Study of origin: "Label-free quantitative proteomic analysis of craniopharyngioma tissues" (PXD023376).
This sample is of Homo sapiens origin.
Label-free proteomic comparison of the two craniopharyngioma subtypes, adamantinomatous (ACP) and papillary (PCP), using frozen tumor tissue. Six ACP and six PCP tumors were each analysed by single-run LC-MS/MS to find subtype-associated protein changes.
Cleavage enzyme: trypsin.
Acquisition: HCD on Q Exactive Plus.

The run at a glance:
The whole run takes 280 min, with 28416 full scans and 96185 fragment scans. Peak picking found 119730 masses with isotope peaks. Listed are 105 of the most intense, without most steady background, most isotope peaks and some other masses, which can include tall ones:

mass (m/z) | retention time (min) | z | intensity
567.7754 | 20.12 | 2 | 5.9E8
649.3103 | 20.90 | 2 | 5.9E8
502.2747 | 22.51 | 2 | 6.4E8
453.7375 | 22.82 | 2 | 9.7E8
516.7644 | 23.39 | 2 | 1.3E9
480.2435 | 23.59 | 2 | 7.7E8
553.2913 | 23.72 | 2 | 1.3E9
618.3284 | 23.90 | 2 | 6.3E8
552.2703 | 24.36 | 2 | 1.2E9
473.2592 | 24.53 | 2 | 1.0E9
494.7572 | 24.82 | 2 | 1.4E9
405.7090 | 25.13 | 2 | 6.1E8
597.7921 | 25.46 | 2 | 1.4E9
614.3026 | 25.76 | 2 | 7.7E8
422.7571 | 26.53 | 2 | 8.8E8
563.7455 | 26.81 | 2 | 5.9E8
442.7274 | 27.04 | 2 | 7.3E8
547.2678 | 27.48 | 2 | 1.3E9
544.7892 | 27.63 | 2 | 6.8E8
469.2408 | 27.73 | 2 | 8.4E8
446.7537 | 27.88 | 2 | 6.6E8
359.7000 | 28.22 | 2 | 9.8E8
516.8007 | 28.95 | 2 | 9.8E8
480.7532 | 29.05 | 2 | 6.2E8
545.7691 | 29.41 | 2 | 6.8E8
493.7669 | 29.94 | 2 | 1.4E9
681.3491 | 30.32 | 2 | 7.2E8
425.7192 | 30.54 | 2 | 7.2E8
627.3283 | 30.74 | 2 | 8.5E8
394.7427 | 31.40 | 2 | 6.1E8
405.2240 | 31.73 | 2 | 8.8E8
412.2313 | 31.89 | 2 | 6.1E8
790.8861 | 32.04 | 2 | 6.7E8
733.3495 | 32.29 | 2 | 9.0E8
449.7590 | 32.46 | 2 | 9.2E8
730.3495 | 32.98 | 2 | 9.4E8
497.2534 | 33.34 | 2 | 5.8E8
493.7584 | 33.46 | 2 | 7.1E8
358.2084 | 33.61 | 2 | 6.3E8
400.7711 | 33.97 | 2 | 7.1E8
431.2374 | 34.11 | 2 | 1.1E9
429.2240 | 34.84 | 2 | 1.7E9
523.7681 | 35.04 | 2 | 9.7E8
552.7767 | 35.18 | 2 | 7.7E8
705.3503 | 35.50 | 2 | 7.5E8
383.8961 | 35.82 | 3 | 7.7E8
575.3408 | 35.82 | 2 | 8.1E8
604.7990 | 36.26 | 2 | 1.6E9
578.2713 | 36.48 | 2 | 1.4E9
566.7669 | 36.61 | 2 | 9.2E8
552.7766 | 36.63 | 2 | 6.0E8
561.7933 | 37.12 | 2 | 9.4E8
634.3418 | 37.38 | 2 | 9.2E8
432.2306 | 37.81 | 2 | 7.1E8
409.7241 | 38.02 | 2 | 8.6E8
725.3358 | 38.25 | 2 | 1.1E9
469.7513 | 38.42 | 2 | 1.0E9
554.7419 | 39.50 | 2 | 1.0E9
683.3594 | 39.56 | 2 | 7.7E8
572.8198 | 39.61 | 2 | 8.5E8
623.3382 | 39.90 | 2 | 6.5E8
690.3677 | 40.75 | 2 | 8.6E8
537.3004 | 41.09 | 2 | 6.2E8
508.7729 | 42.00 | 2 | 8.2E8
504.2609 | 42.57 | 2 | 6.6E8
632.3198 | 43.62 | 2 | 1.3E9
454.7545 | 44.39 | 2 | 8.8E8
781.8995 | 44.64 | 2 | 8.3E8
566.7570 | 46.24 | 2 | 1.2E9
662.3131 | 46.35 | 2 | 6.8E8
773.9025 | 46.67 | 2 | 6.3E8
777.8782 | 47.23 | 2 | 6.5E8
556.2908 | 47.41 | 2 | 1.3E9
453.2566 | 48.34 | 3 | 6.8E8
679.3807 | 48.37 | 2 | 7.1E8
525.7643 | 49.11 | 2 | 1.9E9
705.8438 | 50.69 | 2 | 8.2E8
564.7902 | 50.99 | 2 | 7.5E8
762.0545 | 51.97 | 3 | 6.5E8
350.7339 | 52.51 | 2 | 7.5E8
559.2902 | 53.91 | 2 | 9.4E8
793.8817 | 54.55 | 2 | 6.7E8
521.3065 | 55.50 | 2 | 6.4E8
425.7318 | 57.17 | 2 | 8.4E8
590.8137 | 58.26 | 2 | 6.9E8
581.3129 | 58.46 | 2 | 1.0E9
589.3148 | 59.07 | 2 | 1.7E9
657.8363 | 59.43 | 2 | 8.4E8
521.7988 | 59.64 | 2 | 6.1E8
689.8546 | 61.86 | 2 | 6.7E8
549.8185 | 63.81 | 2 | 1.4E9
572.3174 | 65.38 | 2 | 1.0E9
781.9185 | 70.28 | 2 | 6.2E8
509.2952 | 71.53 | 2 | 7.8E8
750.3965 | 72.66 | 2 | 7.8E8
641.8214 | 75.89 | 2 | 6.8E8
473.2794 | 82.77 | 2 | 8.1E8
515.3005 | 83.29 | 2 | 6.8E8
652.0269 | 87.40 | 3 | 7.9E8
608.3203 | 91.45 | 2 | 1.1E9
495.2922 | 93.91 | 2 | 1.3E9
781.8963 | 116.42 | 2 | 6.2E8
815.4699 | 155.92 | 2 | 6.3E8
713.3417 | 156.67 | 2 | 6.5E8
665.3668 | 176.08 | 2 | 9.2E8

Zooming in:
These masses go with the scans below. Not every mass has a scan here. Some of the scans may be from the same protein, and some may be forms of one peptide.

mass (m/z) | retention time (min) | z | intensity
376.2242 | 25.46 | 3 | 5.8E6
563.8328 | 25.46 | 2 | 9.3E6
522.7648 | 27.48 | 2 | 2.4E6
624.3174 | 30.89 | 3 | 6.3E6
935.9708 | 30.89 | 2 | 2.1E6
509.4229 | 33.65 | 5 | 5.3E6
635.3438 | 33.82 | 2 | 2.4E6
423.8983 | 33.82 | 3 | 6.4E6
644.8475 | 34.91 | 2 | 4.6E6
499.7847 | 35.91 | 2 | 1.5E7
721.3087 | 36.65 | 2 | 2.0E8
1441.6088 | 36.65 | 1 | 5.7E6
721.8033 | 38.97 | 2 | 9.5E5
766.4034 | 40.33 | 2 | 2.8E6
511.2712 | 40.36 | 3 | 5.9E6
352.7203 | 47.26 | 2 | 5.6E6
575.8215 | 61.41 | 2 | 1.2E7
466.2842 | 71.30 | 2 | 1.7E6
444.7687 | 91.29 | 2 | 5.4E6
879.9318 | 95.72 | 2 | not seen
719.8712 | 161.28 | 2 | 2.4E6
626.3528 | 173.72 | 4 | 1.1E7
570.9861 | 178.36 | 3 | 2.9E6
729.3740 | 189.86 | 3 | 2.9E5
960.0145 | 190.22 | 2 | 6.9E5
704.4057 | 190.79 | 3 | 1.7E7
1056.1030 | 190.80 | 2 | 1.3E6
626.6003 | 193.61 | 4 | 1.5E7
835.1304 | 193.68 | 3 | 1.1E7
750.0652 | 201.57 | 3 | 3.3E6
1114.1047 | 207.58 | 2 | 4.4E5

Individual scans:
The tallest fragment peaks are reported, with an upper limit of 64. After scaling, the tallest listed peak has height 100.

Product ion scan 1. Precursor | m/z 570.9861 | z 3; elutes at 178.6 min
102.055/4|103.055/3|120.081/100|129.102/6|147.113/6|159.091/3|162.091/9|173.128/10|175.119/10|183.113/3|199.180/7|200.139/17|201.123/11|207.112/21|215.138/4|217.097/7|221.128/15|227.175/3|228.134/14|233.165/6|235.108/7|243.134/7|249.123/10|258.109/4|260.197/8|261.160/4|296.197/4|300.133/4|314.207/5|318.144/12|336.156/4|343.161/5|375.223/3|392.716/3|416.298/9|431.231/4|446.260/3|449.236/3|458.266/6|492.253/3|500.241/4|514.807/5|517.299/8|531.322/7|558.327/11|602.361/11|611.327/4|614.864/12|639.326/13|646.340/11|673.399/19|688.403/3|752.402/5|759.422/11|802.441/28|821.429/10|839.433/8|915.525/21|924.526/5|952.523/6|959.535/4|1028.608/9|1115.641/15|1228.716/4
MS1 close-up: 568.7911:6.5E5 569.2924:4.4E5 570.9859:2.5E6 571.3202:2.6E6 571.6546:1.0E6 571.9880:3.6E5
Fragment matches: none made
Candidate: no reliable match

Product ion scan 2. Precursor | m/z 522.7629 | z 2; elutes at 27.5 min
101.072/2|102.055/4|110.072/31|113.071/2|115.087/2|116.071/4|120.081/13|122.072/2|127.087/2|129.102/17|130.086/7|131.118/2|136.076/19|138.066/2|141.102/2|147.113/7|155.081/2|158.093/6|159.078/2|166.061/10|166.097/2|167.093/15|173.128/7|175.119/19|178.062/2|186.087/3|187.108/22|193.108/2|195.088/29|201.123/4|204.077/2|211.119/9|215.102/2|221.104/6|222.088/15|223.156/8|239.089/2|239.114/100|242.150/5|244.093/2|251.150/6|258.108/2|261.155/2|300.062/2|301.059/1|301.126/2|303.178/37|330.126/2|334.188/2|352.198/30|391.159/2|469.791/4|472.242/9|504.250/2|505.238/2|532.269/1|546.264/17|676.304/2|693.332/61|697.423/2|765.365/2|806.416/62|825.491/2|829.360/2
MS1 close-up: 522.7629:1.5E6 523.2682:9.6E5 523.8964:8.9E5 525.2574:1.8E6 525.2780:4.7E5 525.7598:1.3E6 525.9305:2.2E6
Fragment matches: 175.119 y1 +R, 303.178 y3 +GA, 546.264 y6 +GAD, 693.332 y7 +F, 806.416 y8 +I, 472.242 y9++ +H, 239.114 b2 +TH, 352.198 b3 +I, 158.093 y1-NH3, 676.304 y7-NH3, 221.104 b2-H2O, 334.188 b3-H2O, 211.119 a2, 223.156 HI-CO internal, 244.093 GAD internal, 251.150 HI internal, 391.159 FGAD internal, 110.072 immonium H, 120.081 immonium F
Candidate: THIFGADGAR
Chance of being right: 0.99
Close rivals: none

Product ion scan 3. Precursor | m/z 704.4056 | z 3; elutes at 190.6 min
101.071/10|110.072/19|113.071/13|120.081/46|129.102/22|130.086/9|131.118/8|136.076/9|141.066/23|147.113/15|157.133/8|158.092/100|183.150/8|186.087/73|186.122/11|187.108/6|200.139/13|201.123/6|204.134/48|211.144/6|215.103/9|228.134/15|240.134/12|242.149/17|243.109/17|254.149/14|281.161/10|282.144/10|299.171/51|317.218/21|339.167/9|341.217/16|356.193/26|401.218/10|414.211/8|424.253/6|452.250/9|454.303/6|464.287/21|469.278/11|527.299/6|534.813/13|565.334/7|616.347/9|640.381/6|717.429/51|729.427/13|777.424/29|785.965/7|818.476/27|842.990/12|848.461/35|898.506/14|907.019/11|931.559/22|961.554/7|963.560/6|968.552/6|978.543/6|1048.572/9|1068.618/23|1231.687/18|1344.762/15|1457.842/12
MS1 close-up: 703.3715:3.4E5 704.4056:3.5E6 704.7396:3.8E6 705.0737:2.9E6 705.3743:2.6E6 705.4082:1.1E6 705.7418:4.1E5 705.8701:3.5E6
Fragment matches: 147.113 y1 +K, 204.134 y2 +G, 317.218 y3 +I, 464.287 y4 +F, 717.429 y7 +PGV, 818.476 y8 +T, 931.559 y9 +L, 1068.618 y10 +H, 534.813 y10++, 1231.687 y11 +Y, 616.347 y11++, 1344.762 y12 +L, 1457.842 y13 +I, 729.427 y13++, 785.965 y14++ +I, 842.990 y15++ +N, 907.019 y16++ +Q, 963.560 y17++ +L, 186.087 b2 +NA, 299.171 b3 +L, 129.102 y1-H2O, 130.086 y1-NH3, 186.122 y2-H2O, 187.108 y2-NH3, 898.506 y16-NH3++, 281.161 b3-H2O, 282.144 b3-NH3, 158.092 a2, 200.139 NI-CO internal, 228.134 NI internal, 242.149 LQ internal, 243.109 QN internal, 254.149 PGV internal, 341.217 NII internal, 356.193 LQN internal, 401.218 PGVF internal, 414.211 LYH internal, 454.303 NIIL internal, 469.278 LQNI internal, 527.299 ILYH internal, 101.071 immonium Q, 110.072 immonium H, 120.081 immonium F, 136.076 immonium Y
Candidate: NALQNIILYHLTPGVFIGK
Chance of being right: 0.99
Close rivals: none

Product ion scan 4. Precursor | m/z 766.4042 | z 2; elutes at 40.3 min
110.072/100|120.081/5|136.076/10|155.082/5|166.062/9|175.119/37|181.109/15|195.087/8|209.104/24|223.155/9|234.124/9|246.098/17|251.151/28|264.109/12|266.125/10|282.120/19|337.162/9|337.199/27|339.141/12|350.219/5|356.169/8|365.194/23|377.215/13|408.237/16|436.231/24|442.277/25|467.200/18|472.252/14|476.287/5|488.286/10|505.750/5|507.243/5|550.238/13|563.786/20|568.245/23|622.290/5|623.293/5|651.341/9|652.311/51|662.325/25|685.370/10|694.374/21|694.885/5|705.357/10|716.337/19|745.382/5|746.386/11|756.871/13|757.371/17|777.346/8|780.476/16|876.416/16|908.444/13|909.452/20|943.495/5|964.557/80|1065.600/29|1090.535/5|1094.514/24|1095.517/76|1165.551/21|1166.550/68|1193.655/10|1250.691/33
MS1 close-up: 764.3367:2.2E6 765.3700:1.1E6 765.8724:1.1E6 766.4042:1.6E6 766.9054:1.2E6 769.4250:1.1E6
Fragment matches: 175.119 y1 +R, 442.277 y4 +PLG, 780.476 y8, 964.557 y10 +PS, 1065.600 y11 +T, 1193.655 y12 +Q, 1250.691 y13 +G, 694.374 y14++ +H, 282.120 b3 +GSH, 339.141 b4 +G, 467.200 b5 +Q, 568.245 b6 +T, 1090.535 b12, 685.370 y14-H2O++, 264.109 b3-H2O, 550.238 b6-H2O, 110.072 immonium H
Candidate: GSHGQTPSPGALPLGR
Chance of being right: 0.99
Close rivals: none

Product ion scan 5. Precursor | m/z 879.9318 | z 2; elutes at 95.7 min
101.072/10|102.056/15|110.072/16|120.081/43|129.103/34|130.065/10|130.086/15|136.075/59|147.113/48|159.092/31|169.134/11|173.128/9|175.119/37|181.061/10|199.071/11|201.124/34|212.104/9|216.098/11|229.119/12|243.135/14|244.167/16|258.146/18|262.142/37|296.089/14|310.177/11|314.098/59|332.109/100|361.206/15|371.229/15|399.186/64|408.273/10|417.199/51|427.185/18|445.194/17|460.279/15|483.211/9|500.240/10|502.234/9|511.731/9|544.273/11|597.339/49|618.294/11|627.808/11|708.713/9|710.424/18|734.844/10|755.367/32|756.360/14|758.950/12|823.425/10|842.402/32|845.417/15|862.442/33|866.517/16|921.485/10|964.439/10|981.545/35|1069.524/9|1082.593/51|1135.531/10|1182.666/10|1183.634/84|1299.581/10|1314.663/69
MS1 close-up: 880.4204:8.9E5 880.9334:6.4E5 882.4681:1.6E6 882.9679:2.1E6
Fragment matches: 147.113 y1 +K, 262.142 y2 +D, 361.206 y3 +V, 460.279 y4 +V, 597.339 y5 +H, 710.424 y6 +I, 866.517 y8 +GV, 981.545 y9 +N[Deamidated], 1082.593 y10 +T, 1183.634 y11 +T, 1314.663 y12 +M, 332.109 b3 +ESD, 445.194 b4 +I, 1299.581 b12, 129.103 y1-H2O, 130.086 y1-NH3, 199.071 b2-H2O, 314.098 b3-H2O, 427.185 b4-H2O, 102.056 a1, 417.199 a4, 201.124 DI-CO internal, 229.119 DI internal, 110.072 immonium H
Candidate: ESDIMTTN[Deamidated]GVIHVVDK
Chance of being right: 0.99
Close rivals: none

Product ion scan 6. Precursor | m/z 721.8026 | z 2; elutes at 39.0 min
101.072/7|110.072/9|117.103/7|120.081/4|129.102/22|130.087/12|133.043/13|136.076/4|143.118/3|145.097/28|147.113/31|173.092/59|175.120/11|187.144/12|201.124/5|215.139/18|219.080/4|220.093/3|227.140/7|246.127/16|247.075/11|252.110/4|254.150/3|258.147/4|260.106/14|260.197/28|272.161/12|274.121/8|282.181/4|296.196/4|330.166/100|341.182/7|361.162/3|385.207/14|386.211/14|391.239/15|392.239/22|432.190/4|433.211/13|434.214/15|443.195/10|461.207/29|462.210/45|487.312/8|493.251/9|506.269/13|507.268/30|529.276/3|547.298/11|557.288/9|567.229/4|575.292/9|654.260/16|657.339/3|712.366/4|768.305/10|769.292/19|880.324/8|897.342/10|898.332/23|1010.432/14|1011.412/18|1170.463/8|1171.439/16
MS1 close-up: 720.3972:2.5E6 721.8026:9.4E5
Fragment matches: 147.113 y1 +K, 567.229 y4 +C[Carbamidomethyl]ME, 654.260 y5 +S, 769.292 y6 +N[Deamidated], 898.332 y7 +E, 1011.412 y8 +I, 1171.439 y9 +C[Carbamidomethyl], 173.092 b2 +TA, 272.161 b3 +V, 432.190 b4 +C[Carbamidomethyl], 129.102 y1-H2O, 130.087 y1-NH3, 258.147 y2-H2O, 880.324 y7-H2O, 254.150 b3-H2O, 145.097 a2, 133.043 immonium C(cam)
Candidate: TAVC[Carbamidomethyl]IEN[Deamidated]SC[Carbamidomethyl]MEK
Chance of being right: 0.95
Close rivals: none

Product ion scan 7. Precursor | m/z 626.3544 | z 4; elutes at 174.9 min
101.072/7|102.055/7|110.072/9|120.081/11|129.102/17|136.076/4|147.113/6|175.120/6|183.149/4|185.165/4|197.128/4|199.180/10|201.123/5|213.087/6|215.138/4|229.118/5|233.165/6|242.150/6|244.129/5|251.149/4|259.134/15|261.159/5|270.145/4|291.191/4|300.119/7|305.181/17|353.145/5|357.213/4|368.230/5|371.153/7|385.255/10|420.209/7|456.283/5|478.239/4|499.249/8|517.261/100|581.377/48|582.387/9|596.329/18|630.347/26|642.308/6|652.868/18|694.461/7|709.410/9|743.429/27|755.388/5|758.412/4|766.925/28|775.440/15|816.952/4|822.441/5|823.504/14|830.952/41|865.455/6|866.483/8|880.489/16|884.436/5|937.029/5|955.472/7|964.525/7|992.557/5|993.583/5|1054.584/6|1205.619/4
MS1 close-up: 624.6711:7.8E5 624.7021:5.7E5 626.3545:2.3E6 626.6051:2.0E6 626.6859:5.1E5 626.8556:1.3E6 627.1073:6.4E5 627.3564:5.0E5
Fragment matches: 147.113 y1 +K, 305.181 y3 +SA, 420.209 y4 +D, 517.261 y5 +P, 259.134 y5++, 630.347 y6 +I, 743.429 y7 +L, 244.129 b2 +KD, 357.213 b3 +I, 456.283 b4 +V, 1054.584 b10, 596.329 b11++ +H, 652.868 b12++ +L, 709.410 b13++ +I, 766.925 b14++ +D, 830.952 b15++ +Q, 880.489 b16++ +V, 937.029 b17++ +L, 129.102 y1-H2O, 201.123 y2-NH3, 499.249 y5-H2O, 964.525 y18-H2O++, 758.412 b14-NH3++, 822.441 b15-NH3++, 213.087 PD internal, 229.118 DI internal, 251.149 IH internal, 300.119 PDS internal, 371.153 PDSA internal, 101.072 immonium Q, 110.072 immonium H
Candidate: KDIVTNNGVIHLIDQVLIPDSAK
Chance of being right: 0.99
Close rivals: none

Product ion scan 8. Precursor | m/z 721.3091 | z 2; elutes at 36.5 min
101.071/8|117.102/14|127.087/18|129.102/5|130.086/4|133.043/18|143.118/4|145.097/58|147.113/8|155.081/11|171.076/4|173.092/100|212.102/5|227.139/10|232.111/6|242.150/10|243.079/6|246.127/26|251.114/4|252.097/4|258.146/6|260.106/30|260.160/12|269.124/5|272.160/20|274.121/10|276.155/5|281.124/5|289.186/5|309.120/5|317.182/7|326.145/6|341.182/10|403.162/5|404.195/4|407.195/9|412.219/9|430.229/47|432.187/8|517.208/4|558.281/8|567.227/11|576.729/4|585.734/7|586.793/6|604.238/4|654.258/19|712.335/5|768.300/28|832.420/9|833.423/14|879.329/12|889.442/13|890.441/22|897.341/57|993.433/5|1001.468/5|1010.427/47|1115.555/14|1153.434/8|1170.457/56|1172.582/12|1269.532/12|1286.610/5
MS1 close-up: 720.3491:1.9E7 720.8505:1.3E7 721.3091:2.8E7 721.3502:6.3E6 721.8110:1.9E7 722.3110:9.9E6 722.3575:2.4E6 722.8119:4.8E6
Compared with scan 6, this peptide measures about 0.99 Da lighter. Recurring here: scan 6's b2, b3, b4, y1, y4 and y5. Shifted by that mass: that scan's y6 to 768.300, y7 to 897.341, y8 to 1010.427, y9 to 1170.457.
Fragment matches: 147.113 y1 +K, 276.155 y2 +E, 407.195 y3 +M, 567.227 y4 +C[Carbamidomethyl], 654.258 y5 +S, 768.300 y6 +N, 897.341 y7 +E, 1010.427 y8 +I, 1170.457 y9 +C[Carbamidomethyl], 585.734 y9++, 1269.532 y10 +V, 173.092 b2 +TA, 272.160 b3 +V, 432.187 b4 +C[Carbamidomethyl], 129.102 y1-H2O, 130.086 y1-NH3, 258.146 y2-H2O, 879.329 y7-H2O, 1153.434 y9-NH3, 576.729 y9-H2O++, 155.081 b2-H2O, 145.097 a2, 404.195 a4, 232.111 VC[Carbamidomethyl]-CO internal, 246.127 C[Carbamidomethyl]I-CO internal, 260.106 VC[Carbamidomethyl] internal, 274.121 C[Carbamidomethyl]I internal, 403.162 C[Carbamidomethyl]IE internal, 517.208 C[Carbamidomethyl]IEN internal, 133.043 immonium C(cam)
Candidate: TAVC[Carbamidomethyl]IENSC[Carbamidomethyl]MEK
Chance of being right: 0.99
Close rivals: none

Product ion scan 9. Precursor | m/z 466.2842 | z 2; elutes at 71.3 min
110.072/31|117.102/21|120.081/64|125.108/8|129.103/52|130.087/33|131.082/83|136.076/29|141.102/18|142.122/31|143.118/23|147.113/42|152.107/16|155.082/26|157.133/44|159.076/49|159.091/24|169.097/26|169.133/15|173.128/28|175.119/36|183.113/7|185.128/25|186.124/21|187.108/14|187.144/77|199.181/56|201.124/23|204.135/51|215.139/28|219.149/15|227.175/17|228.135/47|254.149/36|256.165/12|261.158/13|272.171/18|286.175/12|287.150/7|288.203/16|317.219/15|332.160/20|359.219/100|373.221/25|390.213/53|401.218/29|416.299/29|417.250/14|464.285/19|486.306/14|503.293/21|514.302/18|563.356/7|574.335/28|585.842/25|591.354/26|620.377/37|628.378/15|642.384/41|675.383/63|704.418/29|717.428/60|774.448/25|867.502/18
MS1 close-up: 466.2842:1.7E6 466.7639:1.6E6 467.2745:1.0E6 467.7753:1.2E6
Against scan 3, the neutral mass is about 1179.64 Da lighter. Recurring here: that scan's y1, y2, y3, y4 and y7.
Fragment matches: 147.113 y1 +K, 204.135 y2 +G, 317.219 y3 +I, 464.285 y4 +F, 563.356 y5 +V, 620.377 y6 +G, 717.428 y7 +P, 359.219 y7++, 215.139 b2 +LT, 129.103 y1-H2O, 130.087 y1-NH3, 186.124 y2-H2O, 187.108 y2-NH3, 187.144 a2, 254.149 PGV internal, 401.218 PGVF internal, 417.250 GVFI internal, 514.302 PGVFI internal, 120.081 immonium F
Candidate: LTPGVFIGK
Chance of being right: 0.99
Close rivals: none

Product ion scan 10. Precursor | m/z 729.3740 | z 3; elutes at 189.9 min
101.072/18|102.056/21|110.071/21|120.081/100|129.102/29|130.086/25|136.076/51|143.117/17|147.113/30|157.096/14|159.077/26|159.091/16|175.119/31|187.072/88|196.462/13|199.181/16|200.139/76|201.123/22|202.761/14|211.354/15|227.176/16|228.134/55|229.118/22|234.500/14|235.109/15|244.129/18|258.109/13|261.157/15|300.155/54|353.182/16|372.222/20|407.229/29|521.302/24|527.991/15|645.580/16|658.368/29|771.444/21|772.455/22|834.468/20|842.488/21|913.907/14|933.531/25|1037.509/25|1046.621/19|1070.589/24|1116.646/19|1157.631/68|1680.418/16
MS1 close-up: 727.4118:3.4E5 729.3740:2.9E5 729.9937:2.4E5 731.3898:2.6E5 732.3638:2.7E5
Fragment matches: none made
Candidate: not identified

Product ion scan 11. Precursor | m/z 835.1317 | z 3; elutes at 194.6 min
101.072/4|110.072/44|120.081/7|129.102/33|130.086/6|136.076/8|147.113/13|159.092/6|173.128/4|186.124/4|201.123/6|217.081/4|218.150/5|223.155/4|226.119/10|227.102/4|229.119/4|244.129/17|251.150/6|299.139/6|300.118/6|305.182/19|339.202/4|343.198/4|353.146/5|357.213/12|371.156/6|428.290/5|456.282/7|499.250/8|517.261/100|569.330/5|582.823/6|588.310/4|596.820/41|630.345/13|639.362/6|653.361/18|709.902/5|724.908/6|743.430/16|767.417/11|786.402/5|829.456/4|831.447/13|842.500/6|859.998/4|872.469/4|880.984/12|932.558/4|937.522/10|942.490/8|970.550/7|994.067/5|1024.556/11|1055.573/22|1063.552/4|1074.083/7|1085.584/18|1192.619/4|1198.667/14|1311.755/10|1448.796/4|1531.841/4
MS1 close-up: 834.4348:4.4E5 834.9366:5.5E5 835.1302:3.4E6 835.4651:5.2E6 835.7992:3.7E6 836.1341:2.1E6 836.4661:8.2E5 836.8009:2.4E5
Relative to scan 7, the neutral mass is about 0.98 Da heavier. Recurring here: scan 7's b2, b3, b4, y1, y3, y5, y6 and y7. Moved by the same mass, divided by the ion's charge: scan 7's b10 to 1055.573, b11++ to 596.820, b12++ to 653.361, b13++ to 709.902, b14++ to 767.417.
Fragment matches: 147.113 y1 +K, 218.150 y2 +A, 305.182 y3 +S, 517.261 y5 +PD, 630.345 y6 +I, 743.430 y7 +L, 842.500 y8 +V, 970.550 y9 +Q, 1085.584 y10 +D, 1198.667 y11 +I, 1311.755 y12 +L, 724.908 y13++ +H, 1024.556 y19++, 1074.083 y20++ +V, 244.129 b2 +KD, 357.213 b3 +I, 456.282 b4 +V, 786.402 b7 +TNN[Deamidated], 942.490 b9 +GV, 1055.573 b10 +I, 596.820 b11++ +H, 653.361 b12++ +L, 709.902 b13++ +I, 767.417 b14++ +D, 831.447 b15++ +Q, 880.984 b16++ +V, 937.522 b17++ +L, 994.067 b18++ +I, 129.102 y1-H2O, 130.086 y1-NH3, 201.123 y2-NH3, 499.250 y5-H2O, 226.119 b2-H2O, 227.102 b2-NH3, 339.202 b3-H2O, 588.310 b11-NH3++, 872.469 b16-NH3++, 829.456 precursor-NH3+++, 223.155 IH-CO internal, 229.119 DI internal, 251.150 IH internal, 300.118 PDS internal, 371.156 PDSA internal, 101.072 immonium Q, 110.072 immonium H
Candidate: KDIVTNN[Deamidated]GVIHLIDQVLIPDSAK
Chance of being right: 0.85
Close rivals: KDIVTN[Deamidated]NGVIHLIDQVLIPDSAK (0.10)
These differ only in where the modification sits.

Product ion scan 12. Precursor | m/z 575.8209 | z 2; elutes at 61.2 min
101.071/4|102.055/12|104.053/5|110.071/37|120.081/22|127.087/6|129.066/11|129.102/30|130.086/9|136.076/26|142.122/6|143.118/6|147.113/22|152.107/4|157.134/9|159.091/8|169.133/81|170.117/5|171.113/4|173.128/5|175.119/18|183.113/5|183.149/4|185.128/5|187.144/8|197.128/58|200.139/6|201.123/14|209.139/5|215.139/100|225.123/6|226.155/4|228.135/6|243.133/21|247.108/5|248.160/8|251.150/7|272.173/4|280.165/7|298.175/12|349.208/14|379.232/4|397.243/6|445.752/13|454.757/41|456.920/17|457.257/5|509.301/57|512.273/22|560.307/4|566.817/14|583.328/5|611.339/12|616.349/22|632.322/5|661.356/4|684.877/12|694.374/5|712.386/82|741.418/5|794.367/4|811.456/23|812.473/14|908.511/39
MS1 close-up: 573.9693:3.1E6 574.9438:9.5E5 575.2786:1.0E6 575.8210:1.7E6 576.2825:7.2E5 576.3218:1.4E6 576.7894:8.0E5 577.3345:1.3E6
Fragment matches: 147.113 y1 +K, 248.160 y2 +T, 349.208 y3 +T, 512.273 y4 +Y, 611.339 y5 +V, 712.386 y6 +T, 811.456 y7 +V, 908.511 y8 +P, 454.757 y8++, 243.133 b2 +EI, 129.102 y1-H2O, 130.086 y1-NH3, 694.374 y6-H2O, 445.752 y8-H2O++, 225.123 b2-H2O, 102.055 a1, 215.139 a2, 566.817 precursor-H2O++, 169.133 PV-CO internal, 173.128 VT-CO internal, 183.113 VT-H2O internal, 197.128 PV internal, 201.123 VT internal, 280.165 PVT-H2O internal, 298.175 PVT internal, 397.243 PVTV internal, 560.307 PVTVY internal, 661.356 PVTVYT internal, 136.076 immonium Y
Candidate: EIPVTVYTTK
Chance of being right: 0.99
Close rivals: none

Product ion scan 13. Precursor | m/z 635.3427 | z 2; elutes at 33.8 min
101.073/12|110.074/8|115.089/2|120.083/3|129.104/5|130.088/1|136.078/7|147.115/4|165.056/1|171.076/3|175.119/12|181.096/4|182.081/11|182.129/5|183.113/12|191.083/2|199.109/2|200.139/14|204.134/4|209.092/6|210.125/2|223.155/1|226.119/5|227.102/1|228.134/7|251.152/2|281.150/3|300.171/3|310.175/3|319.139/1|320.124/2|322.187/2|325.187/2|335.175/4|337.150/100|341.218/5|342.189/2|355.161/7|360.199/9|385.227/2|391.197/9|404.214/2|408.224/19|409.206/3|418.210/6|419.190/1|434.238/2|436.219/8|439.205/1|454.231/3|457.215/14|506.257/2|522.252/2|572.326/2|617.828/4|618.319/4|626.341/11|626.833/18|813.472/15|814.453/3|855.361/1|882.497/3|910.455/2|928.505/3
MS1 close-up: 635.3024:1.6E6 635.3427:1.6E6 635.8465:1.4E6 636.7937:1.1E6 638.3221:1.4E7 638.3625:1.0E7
Fragment matches: 175.119 y1 +R, 322.187 y2 +F, 572.326 y4 +HI, 813.472 y7 +GAI, 928.505 y8 +N[Deamidated], 342.189 b3 +QGR, 457.215 b4 +N[Deamidated], 418.210 b8++, 439.205 b4-H2O, 409.206 b8-H2O++, 626.341 precursor-H2O++, 626.833 precursor-NH3++, 110.074 immonium H, 120.083 immonium F
Candidate: QGRN[Deamidated]GAIHIFR
Chance of being right: 0.98
Close rivals: none

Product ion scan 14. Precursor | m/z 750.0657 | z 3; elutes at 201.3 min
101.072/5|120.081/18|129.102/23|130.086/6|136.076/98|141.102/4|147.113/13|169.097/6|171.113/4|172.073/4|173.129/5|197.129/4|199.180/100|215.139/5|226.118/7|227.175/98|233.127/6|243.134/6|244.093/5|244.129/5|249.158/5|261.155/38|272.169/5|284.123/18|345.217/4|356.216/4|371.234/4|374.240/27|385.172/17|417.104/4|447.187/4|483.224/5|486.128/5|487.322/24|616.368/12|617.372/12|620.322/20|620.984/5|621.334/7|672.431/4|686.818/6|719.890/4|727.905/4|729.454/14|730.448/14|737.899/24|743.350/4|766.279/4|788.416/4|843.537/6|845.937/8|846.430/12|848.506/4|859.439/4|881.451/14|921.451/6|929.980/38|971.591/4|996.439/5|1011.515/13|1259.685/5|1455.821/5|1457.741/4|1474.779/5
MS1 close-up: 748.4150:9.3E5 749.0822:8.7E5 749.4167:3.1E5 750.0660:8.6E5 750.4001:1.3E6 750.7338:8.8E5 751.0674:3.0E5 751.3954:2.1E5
Fragment matches: 147.113 y1 +K, 261.155 y2 +N, 374.240 y3 +L, 487.322 y4 +I, 616.368 y5 +E, 729.454 y6 +L, 1474.779 y13, 737.899 y13++, 788.416 y14++ +T, 845.937 y15++ +D, 881.451 y16++ +A, 929.980 y17++ +P, 620.322 y17+++, 1011.515 y18++ +Y, 227.175 b2 +LL, 129.102 y1-H2O, 130.086 y1-NH3, 244.129 y2-NH3, 1457.741 y13-NH3, 199.180 a2, 141.102 PA-CO internal, 169.097 PA internal, 172.073 GN internal, 197.129 PV internal, 215.139 LE-CO internal, 243.134 LE internal, 284.123 PAD internal, 356.216 LLE internal, 385.172 PADT internal, 447.187 YPAD internal, 101.072 immonium Q, 136.076 immonium Y
Candidate: LLYPADTPVGNDQLLEILNK plus a sodium ion in place of a proton (+21.982 Da), site not determined
Chance of being right: 0.90
Close rivals: none

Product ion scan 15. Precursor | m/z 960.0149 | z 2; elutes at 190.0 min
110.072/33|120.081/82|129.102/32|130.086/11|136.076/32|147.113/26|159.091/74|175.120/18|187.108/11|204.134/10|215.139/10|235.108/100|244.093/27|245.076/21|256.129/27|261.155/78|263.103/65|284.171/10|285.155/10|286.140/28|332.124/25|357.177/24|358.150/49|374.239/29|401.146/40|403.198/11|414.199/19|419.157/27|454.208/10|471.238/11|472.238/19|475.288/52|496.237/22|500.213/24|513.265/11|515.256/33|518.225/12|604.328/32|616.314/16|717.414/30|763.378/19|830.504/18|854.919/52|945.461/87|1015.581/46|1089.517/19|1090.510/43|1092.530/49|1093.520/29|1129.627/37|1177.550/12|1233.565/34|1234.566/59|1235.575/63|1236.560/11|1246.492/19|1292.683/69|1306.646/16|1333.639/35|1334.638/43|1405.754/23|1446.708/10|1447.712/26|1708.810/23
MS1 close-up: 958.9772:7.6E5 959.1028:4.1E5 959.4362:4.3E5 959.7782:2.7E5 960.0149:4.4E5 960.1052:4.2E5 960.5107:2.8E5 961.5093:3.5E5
Fragment matches: 147.113 y1 +K, 204.134 y2 +G, 261.155 y3 +G, 374.239 y4 +I, 475.288 y5 +T, 604.328 y6 +E, 717.414 y7 +L, 830.504 y8 +I, 1015.581 y10 +GQ, 1129.627 y11 +N, 1292.683 y12 +Y, 1405.754 y13 +L, 513.265 b5, 130.086 y1-NH3, 187.108 y2-NH3, 496.237 b5-NH3, 129.102 a2, 285.155 GLN internal, 357.177 LNE internal, 414.199 GLNE internal, 136.076 immonium Y
Candidate: VGLNELYNGQILETIGGK picked at isotope +1
Chance of being right: 0.85
Close rivals: VGLN[Deamidated]ELYNGQILETIGGK (0.05)
A deamidated peptide is hard to tell from a heavier isotope of the unmodified one.

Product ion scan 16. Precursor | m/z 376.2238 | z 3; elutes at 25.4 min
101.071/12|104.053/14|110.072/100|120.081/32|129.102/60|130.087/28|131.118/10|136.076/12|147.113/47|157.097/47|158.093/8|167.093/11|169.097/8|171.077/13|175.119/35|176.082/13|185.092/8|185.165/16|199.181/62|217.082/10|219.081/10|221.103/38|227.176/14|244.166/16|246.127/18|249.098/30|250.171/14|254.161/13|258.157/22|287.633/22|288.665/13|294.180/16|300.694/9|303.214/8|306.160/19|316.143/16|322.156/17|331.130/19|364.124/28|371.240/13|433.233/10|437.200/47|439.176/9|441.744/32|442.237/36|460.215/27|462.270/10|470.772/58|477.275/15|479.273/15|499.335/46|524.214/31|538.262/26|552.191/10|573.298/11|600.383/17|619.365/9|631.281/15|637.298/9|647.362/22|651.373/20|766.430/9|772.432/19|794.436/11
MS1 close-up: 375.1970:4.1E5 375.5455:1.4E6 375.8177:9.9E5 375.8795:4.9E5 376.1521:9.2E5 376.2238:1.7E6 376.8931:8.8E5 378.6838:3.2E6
Fragment matches: 147.113 y1 +K, 303.214 y2 +R, 499.335 y4 +PV, 250.171 y4++, 600.383 y5 +T, 300.694 y5++, 772.432 y7 +GD, 227.176 b2 +LL, 129.102 y1-H2O, 130.087 y1-NH3, 441.744 y8-H2O++, 442.237 y8-NH3++, 199.181 a2, 101.071 immonium Q
Candidate: LLQGDTPVRK
Chance of being right: 0.99
Close rivals: none

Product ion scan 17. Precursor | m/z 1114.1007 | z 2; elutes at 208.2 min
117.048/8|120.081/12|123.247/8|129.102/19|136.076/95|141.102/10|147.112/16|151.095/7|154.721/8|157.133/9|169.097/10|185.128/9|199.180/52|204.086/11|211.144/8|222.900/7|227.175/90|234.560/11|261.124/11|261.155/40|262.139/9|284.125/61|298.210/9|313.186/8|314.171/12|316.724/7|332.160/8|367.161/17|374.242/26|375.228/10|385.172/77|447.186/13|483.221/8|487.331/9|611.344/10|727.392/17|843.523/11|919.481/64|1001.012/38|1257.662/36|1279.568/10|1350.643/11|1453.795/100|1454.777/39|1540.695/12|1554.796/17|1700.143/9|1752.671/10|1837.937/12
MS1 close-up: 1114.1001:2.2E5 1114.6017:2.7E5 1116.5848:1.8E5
Against scan 14, the neutral mass is about 20.99 Da lighter. Recurring here: that scan's b2, y1, y2, y3 and y4. Moved by the same mass, divided by the ion's charge: that scan's y13 to 1453.795, y13++ to 727.392, y17++ to 919.481, y18++ to 1001.012.
Fragment matches: 147.112 y1 +K, 261.155 y2 +N, 374.242 y3 +L, 487.331 y4 +I, 1257.662 y11, 1453.795 y13 +PV, 727.392 y13++, 1837.937 y17, 919.481 y17++, 1001.012 y18++ +Y, 227.175 b2 +LL, 129.102 y1-H2O, 199.180 a2, 141.102 PA-CO internal, 169.097 PA internal, 261.124 YP internal, 284.125 PAD internal, 332.160 YPA internal, 385.172 PADT internal, 447.186 YPAD internal, 136.076 immonium Y
Candidate: LLYPADTPVGN[Deamidated]DQLLEILNK
Chance of being right: 0.50
Close rivals: LLYPADTPVGNDQ[Deamidated]LLEILNK (0.10); none of these (0.40)
These differ only in where the modification sits.

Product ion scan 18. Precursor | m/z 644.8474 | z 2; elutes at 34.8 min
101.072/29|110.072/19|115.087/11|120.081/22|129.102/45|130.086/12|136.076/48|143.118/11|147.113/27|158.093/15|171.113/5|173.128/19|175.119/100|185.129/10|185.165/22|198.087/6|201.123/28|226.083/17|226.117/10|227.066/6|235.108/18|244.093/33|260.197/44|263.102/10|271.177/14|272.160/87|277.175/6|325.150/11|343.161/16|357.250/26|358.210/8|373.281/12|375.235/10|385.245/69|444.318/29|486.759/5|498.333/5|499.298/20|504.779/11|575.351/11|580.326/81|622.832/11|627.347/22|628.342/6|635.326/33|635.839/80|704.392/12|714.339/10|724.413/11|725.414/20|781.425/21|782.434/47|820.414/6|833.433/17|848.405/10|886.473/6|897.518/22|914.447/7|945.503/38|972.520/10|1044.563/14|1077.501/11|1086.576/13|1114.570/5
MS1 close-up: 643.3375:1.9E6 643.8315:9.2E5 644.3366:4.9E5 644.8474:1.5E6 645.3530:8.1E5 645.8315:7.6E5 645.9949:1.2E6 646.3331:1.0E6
Fragment matches: 175.119 y1 +R, 375.235 y3 +SL, 575.351 y5 +TV, 704.392 y6 +E, 833.433 y7 +E, 580.326 y10++ +GIR, 714.339 b6, 914.447 b8 +TV, 1114.570 b10 +SL, 158.093 y1-NH3, 271.177 y2-NH3, 358.210 y3-NH3, 972.520 y8-NH3, 486.759 y8-NH3++, 272.160 a3, 1086.576 a10, 635.839 precursor-H2O++
Candidate: EGIREETVSLR
Chance of being right: 0.99
Close rivals: none

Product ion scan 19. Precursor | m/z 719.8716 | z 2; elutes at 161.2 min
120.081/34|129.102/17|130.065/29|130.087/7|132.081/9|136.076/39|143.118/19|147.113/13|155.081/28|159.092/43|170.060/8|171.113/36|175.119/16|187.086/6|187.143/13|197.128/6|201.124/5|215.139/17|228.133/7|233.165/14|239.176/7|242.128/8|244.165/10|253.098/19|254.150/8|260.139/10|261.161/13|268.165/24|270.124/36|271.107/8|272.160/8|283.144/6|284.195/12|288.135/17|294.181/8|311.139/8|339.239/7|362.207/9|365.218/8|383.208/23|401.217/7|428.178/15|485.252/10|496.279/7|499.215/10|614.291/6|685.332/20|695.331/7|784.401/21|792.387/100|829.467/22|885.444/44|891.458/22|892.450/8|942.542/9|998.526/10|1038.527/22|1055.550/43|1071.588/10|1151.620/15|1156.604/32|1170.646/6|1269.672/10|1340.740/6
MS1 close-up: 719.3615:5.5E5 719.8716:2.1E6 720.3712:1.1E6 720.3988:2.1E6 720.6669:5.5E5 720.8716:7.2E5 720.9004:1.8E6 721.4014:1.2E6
Fragment matches: 147.113 y1 +K, 294.181 y2 +F, 365.218 y3 +A, 695.331 y6 +TND, 792.387 y7 +P, 891.458 y8 +V, 1038.527 y9 +F, 1151.620 y10 +L, 288.135 b2 +WT, 401.217 b3 +L, 129.102 y1-H2O, 130.087 y1-NH3, 270.124 b2-H2O, 383.208 b3-H2O, 260.139 a2, 362.207 TLF internal, 428.178 PTND internal, 499.215 PTNDA internal, 120.081 immonium F, 159.092 immonium W
Candidate: WTLFVPTNDAFK
Chance of being right: 0.99
Close rivals: none

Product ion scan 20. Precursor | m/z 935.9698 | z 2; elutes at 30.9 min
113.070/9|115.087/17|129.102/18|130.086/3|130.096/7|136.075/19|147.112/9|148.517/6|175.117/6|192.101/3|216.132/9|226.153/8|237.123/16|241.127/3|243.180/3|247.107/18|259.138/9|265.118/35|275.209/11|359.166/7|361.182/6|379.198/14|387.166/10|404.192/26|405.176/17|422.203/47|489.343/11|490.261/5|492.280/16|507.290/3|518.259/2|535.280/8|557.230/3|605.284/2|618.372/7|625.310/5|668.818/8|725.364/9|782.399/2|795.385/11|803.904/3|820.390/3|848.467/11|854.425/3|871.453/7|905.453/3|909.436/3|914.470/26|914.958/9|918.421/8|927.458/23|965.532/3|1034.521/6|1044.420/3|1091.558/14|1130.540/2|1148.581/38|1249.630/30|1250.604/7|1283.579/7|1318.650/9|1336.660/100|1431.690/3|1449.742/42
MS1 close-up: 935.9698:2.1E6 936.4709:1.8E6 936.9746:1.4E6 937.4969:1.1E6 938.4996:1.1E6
Fragment matches: 147.112 y1 +K, 275.209 y2 +K, 489.343 y4 +TL, 618.372 y5 +E, 848.467 y7 +TE, 1034.521 y9 +GE, 1091.558 y10 +G, 1148.581 y11 +G, 1249.630 y12 +T, 625.310 y12++, 1336.660 y13 +S, 1449.742 y14 +I, 725.364 y14++, 803.904 y15++ +R[Deamidated], 854.425 y16++ +T, 265.118 b2 +YT, 422.203 b3 +R[Deamidated], 535.280 b4 +I, 129.102 y1-H2O, 130.086 y1-NH3, 1318.650 y13-H2O, 247.107 b2-H2O, 404.192 b3-H2O, 405.176 b3-NH3, 518.259 b4-NH3, 605.284 b5-NH3, 820.390 b8-NH3, 237.123 a2, 507.290 a4, 927.458 precursor-NH3++, 241.127 TR[Deamidated]-H2O internal, 259.138 TR[Deamidated] internal, 136.075 immonium Y
Candidate: YTR[Deamidated]ISTGGGETEETLKK
Chance of being right: 0.90
Close rivals: none

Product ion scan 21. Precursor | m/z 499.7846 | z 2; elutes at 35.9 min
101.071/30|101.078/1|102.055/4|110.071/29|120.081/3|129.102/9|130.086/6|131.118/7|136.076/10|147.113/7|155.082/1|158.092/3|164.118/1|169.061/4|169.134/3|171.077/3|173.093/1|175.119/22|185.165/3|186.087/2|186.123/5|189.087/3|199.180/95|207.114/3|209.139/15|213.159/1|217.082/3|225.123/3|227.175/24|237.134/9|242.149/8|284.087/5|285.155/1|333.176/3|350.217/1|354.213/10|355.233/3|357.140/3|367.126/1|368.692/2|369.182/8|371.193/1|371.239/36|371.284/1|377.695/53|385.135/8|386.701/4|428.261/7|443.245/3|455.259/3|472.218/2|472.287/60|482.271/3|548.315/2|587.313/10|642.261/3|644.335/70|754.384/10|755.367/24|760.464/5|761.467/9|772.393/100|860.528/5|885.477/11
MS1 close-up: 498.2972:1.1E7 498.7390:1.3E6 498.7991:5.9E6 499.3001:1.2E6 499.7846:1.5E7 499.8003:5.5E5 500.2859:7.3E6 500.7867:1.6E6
Compared with scan 16, the neutral mass is about 128.09 Da lighter. The peaks in common include scan 16's b2. Moved by the same mass: that scan's y2 to 175.119 (y1 here), y4 to 371.239 (y3 here), y5 to 472.287 (y4 here), y7 to 644.335 (y6 here).
Fragment matches: 175.119 y1 +R, 371.239 y3 +PV, 472.287 y4 +T, 587.313 y5 +D, 644.335 y6 +G, 772.393 y7 +Q, 386.701 y7++, 885.477 y8 +L, 443.245 y8++, 227.175 b2 +LL, 355.233 b3 +Q, 158.092 y1-NH3, 354.213 y3-NH3, 455.259 y4-NH3, 285.155 y5-H2O++, 754.384 y7-H2O, 755.367 y7-NH3, 377.695 y7-H2O++, 199.180 a2, 186.087 QG internal, 189.087 DT-CO internal, 217.082 DT internal, 242.149 LQ internal, 101.071 immonium Q
Candidate: LLQGDTPVR
Chance of being right: 0.99
Close rivals: none

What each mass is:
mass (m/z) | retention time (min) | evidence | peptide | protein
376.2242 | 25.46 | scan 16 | LLQGDTPVRK | POSTN
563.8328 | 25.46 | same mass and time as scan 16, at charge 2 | LLQGDTPVRK | POSTN
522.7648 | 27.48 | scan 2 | THIFGADGAR | NUBPL
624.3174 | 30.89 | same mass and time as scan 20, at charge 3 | YTR[Deamidated]ISTGGGETEETLKK | POSTN
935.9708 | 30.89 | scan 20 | YTR[Deamidated]ISTGGGETEETLKK | POSTN
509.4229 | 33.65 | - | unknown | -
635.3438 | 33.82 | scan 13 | QGRN[Deamidated]GAIHIFR | POSTN
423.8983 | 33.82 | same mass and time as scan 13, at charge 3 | QGRN[Deamidated]GAIHIFR | POSTN
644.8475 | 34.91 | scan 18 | EGIREETVSLR | PSMB1
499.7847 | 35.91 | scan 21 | LLQGDTPVR | POSTN
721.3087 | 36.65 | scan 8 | TAVC[Carbamidomethyl]IENSC[Carbamidomethyl]MEK | POSTN
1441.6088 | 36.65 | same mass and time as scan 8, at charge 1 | TAVC[Carbamidomethyl]IENSC[Carbamidomethyl]MEK | POSTN
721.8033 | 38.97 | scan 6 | TAVC[Carbamidomethyl]IEN[Deamidated]SC[Carbamidomethyl]MEK | POSTN
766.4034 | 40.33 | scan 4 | GSHGQTPSPGALPLGR | SYN1
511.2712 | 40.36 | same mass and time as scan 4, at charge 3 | GSHGQTPSPGALPLGR | SYN1
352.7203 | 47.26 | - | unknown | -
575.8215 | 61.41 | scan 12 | EIPVTVYTTK | POSTN
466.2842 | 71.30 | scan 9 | LTPGVFIGK | POSTN
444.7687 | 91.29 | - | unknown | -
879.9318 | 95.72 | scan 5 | ESDIMTTN[Deamidated]GVIHVVDK | POSTN
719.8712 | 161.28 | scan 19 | WTLFVPTNDAFK | POSTN
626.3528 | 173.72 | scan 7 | KDIVTNNGVIHLIDQVLIPDSAK | POSTN
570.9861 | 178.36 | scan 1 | unknown | -
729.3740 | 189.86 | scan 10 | unknown | -
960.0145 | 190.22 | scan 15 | VGLNELYNGQILETIGGK picked at isotope +1 | POSTN
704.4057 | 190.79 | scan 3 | NALQNIILYHLTPGVFIGK | POSTN
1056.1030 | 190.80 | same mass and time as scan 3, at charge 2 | NALQNIILYHLTPGVFIGK | POSTN
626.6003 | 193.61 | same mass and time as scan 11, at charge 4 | KDIVTNN[Deamidated]GVIHLIDQVLIPDSAK (site uncertain) | POSTN
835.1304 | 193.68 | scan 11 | KDIVTNN[Deamidated]GVIHLIDQVLIPDSAK (site uncertain) | POSTN
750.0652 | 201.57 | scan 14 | LLYPADTPVGNDQLLEILNK + a sodium ion in place of a proton (+21.982 Da) (site open) | POSTN
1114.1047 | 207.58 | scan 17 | LLYPADTPVGN[Deamidated]DQLLEILNK (uncertain) | POSTN, if the peptide is right

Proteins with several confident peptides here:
- Scans 3, 5, 6, 7, 8, 9, 11, 12, 13, 14, 15, 16, 19, 20 and 21: 13 peptides of Periostin (POSTN, Q15063). These scans cover residues 349-371, 438-455, 464-475, 479-489, 531-542, 557-575, 611-646, 663-672, 762-778 and 807-816 of its 836 residues. Scan 17 may belong here too.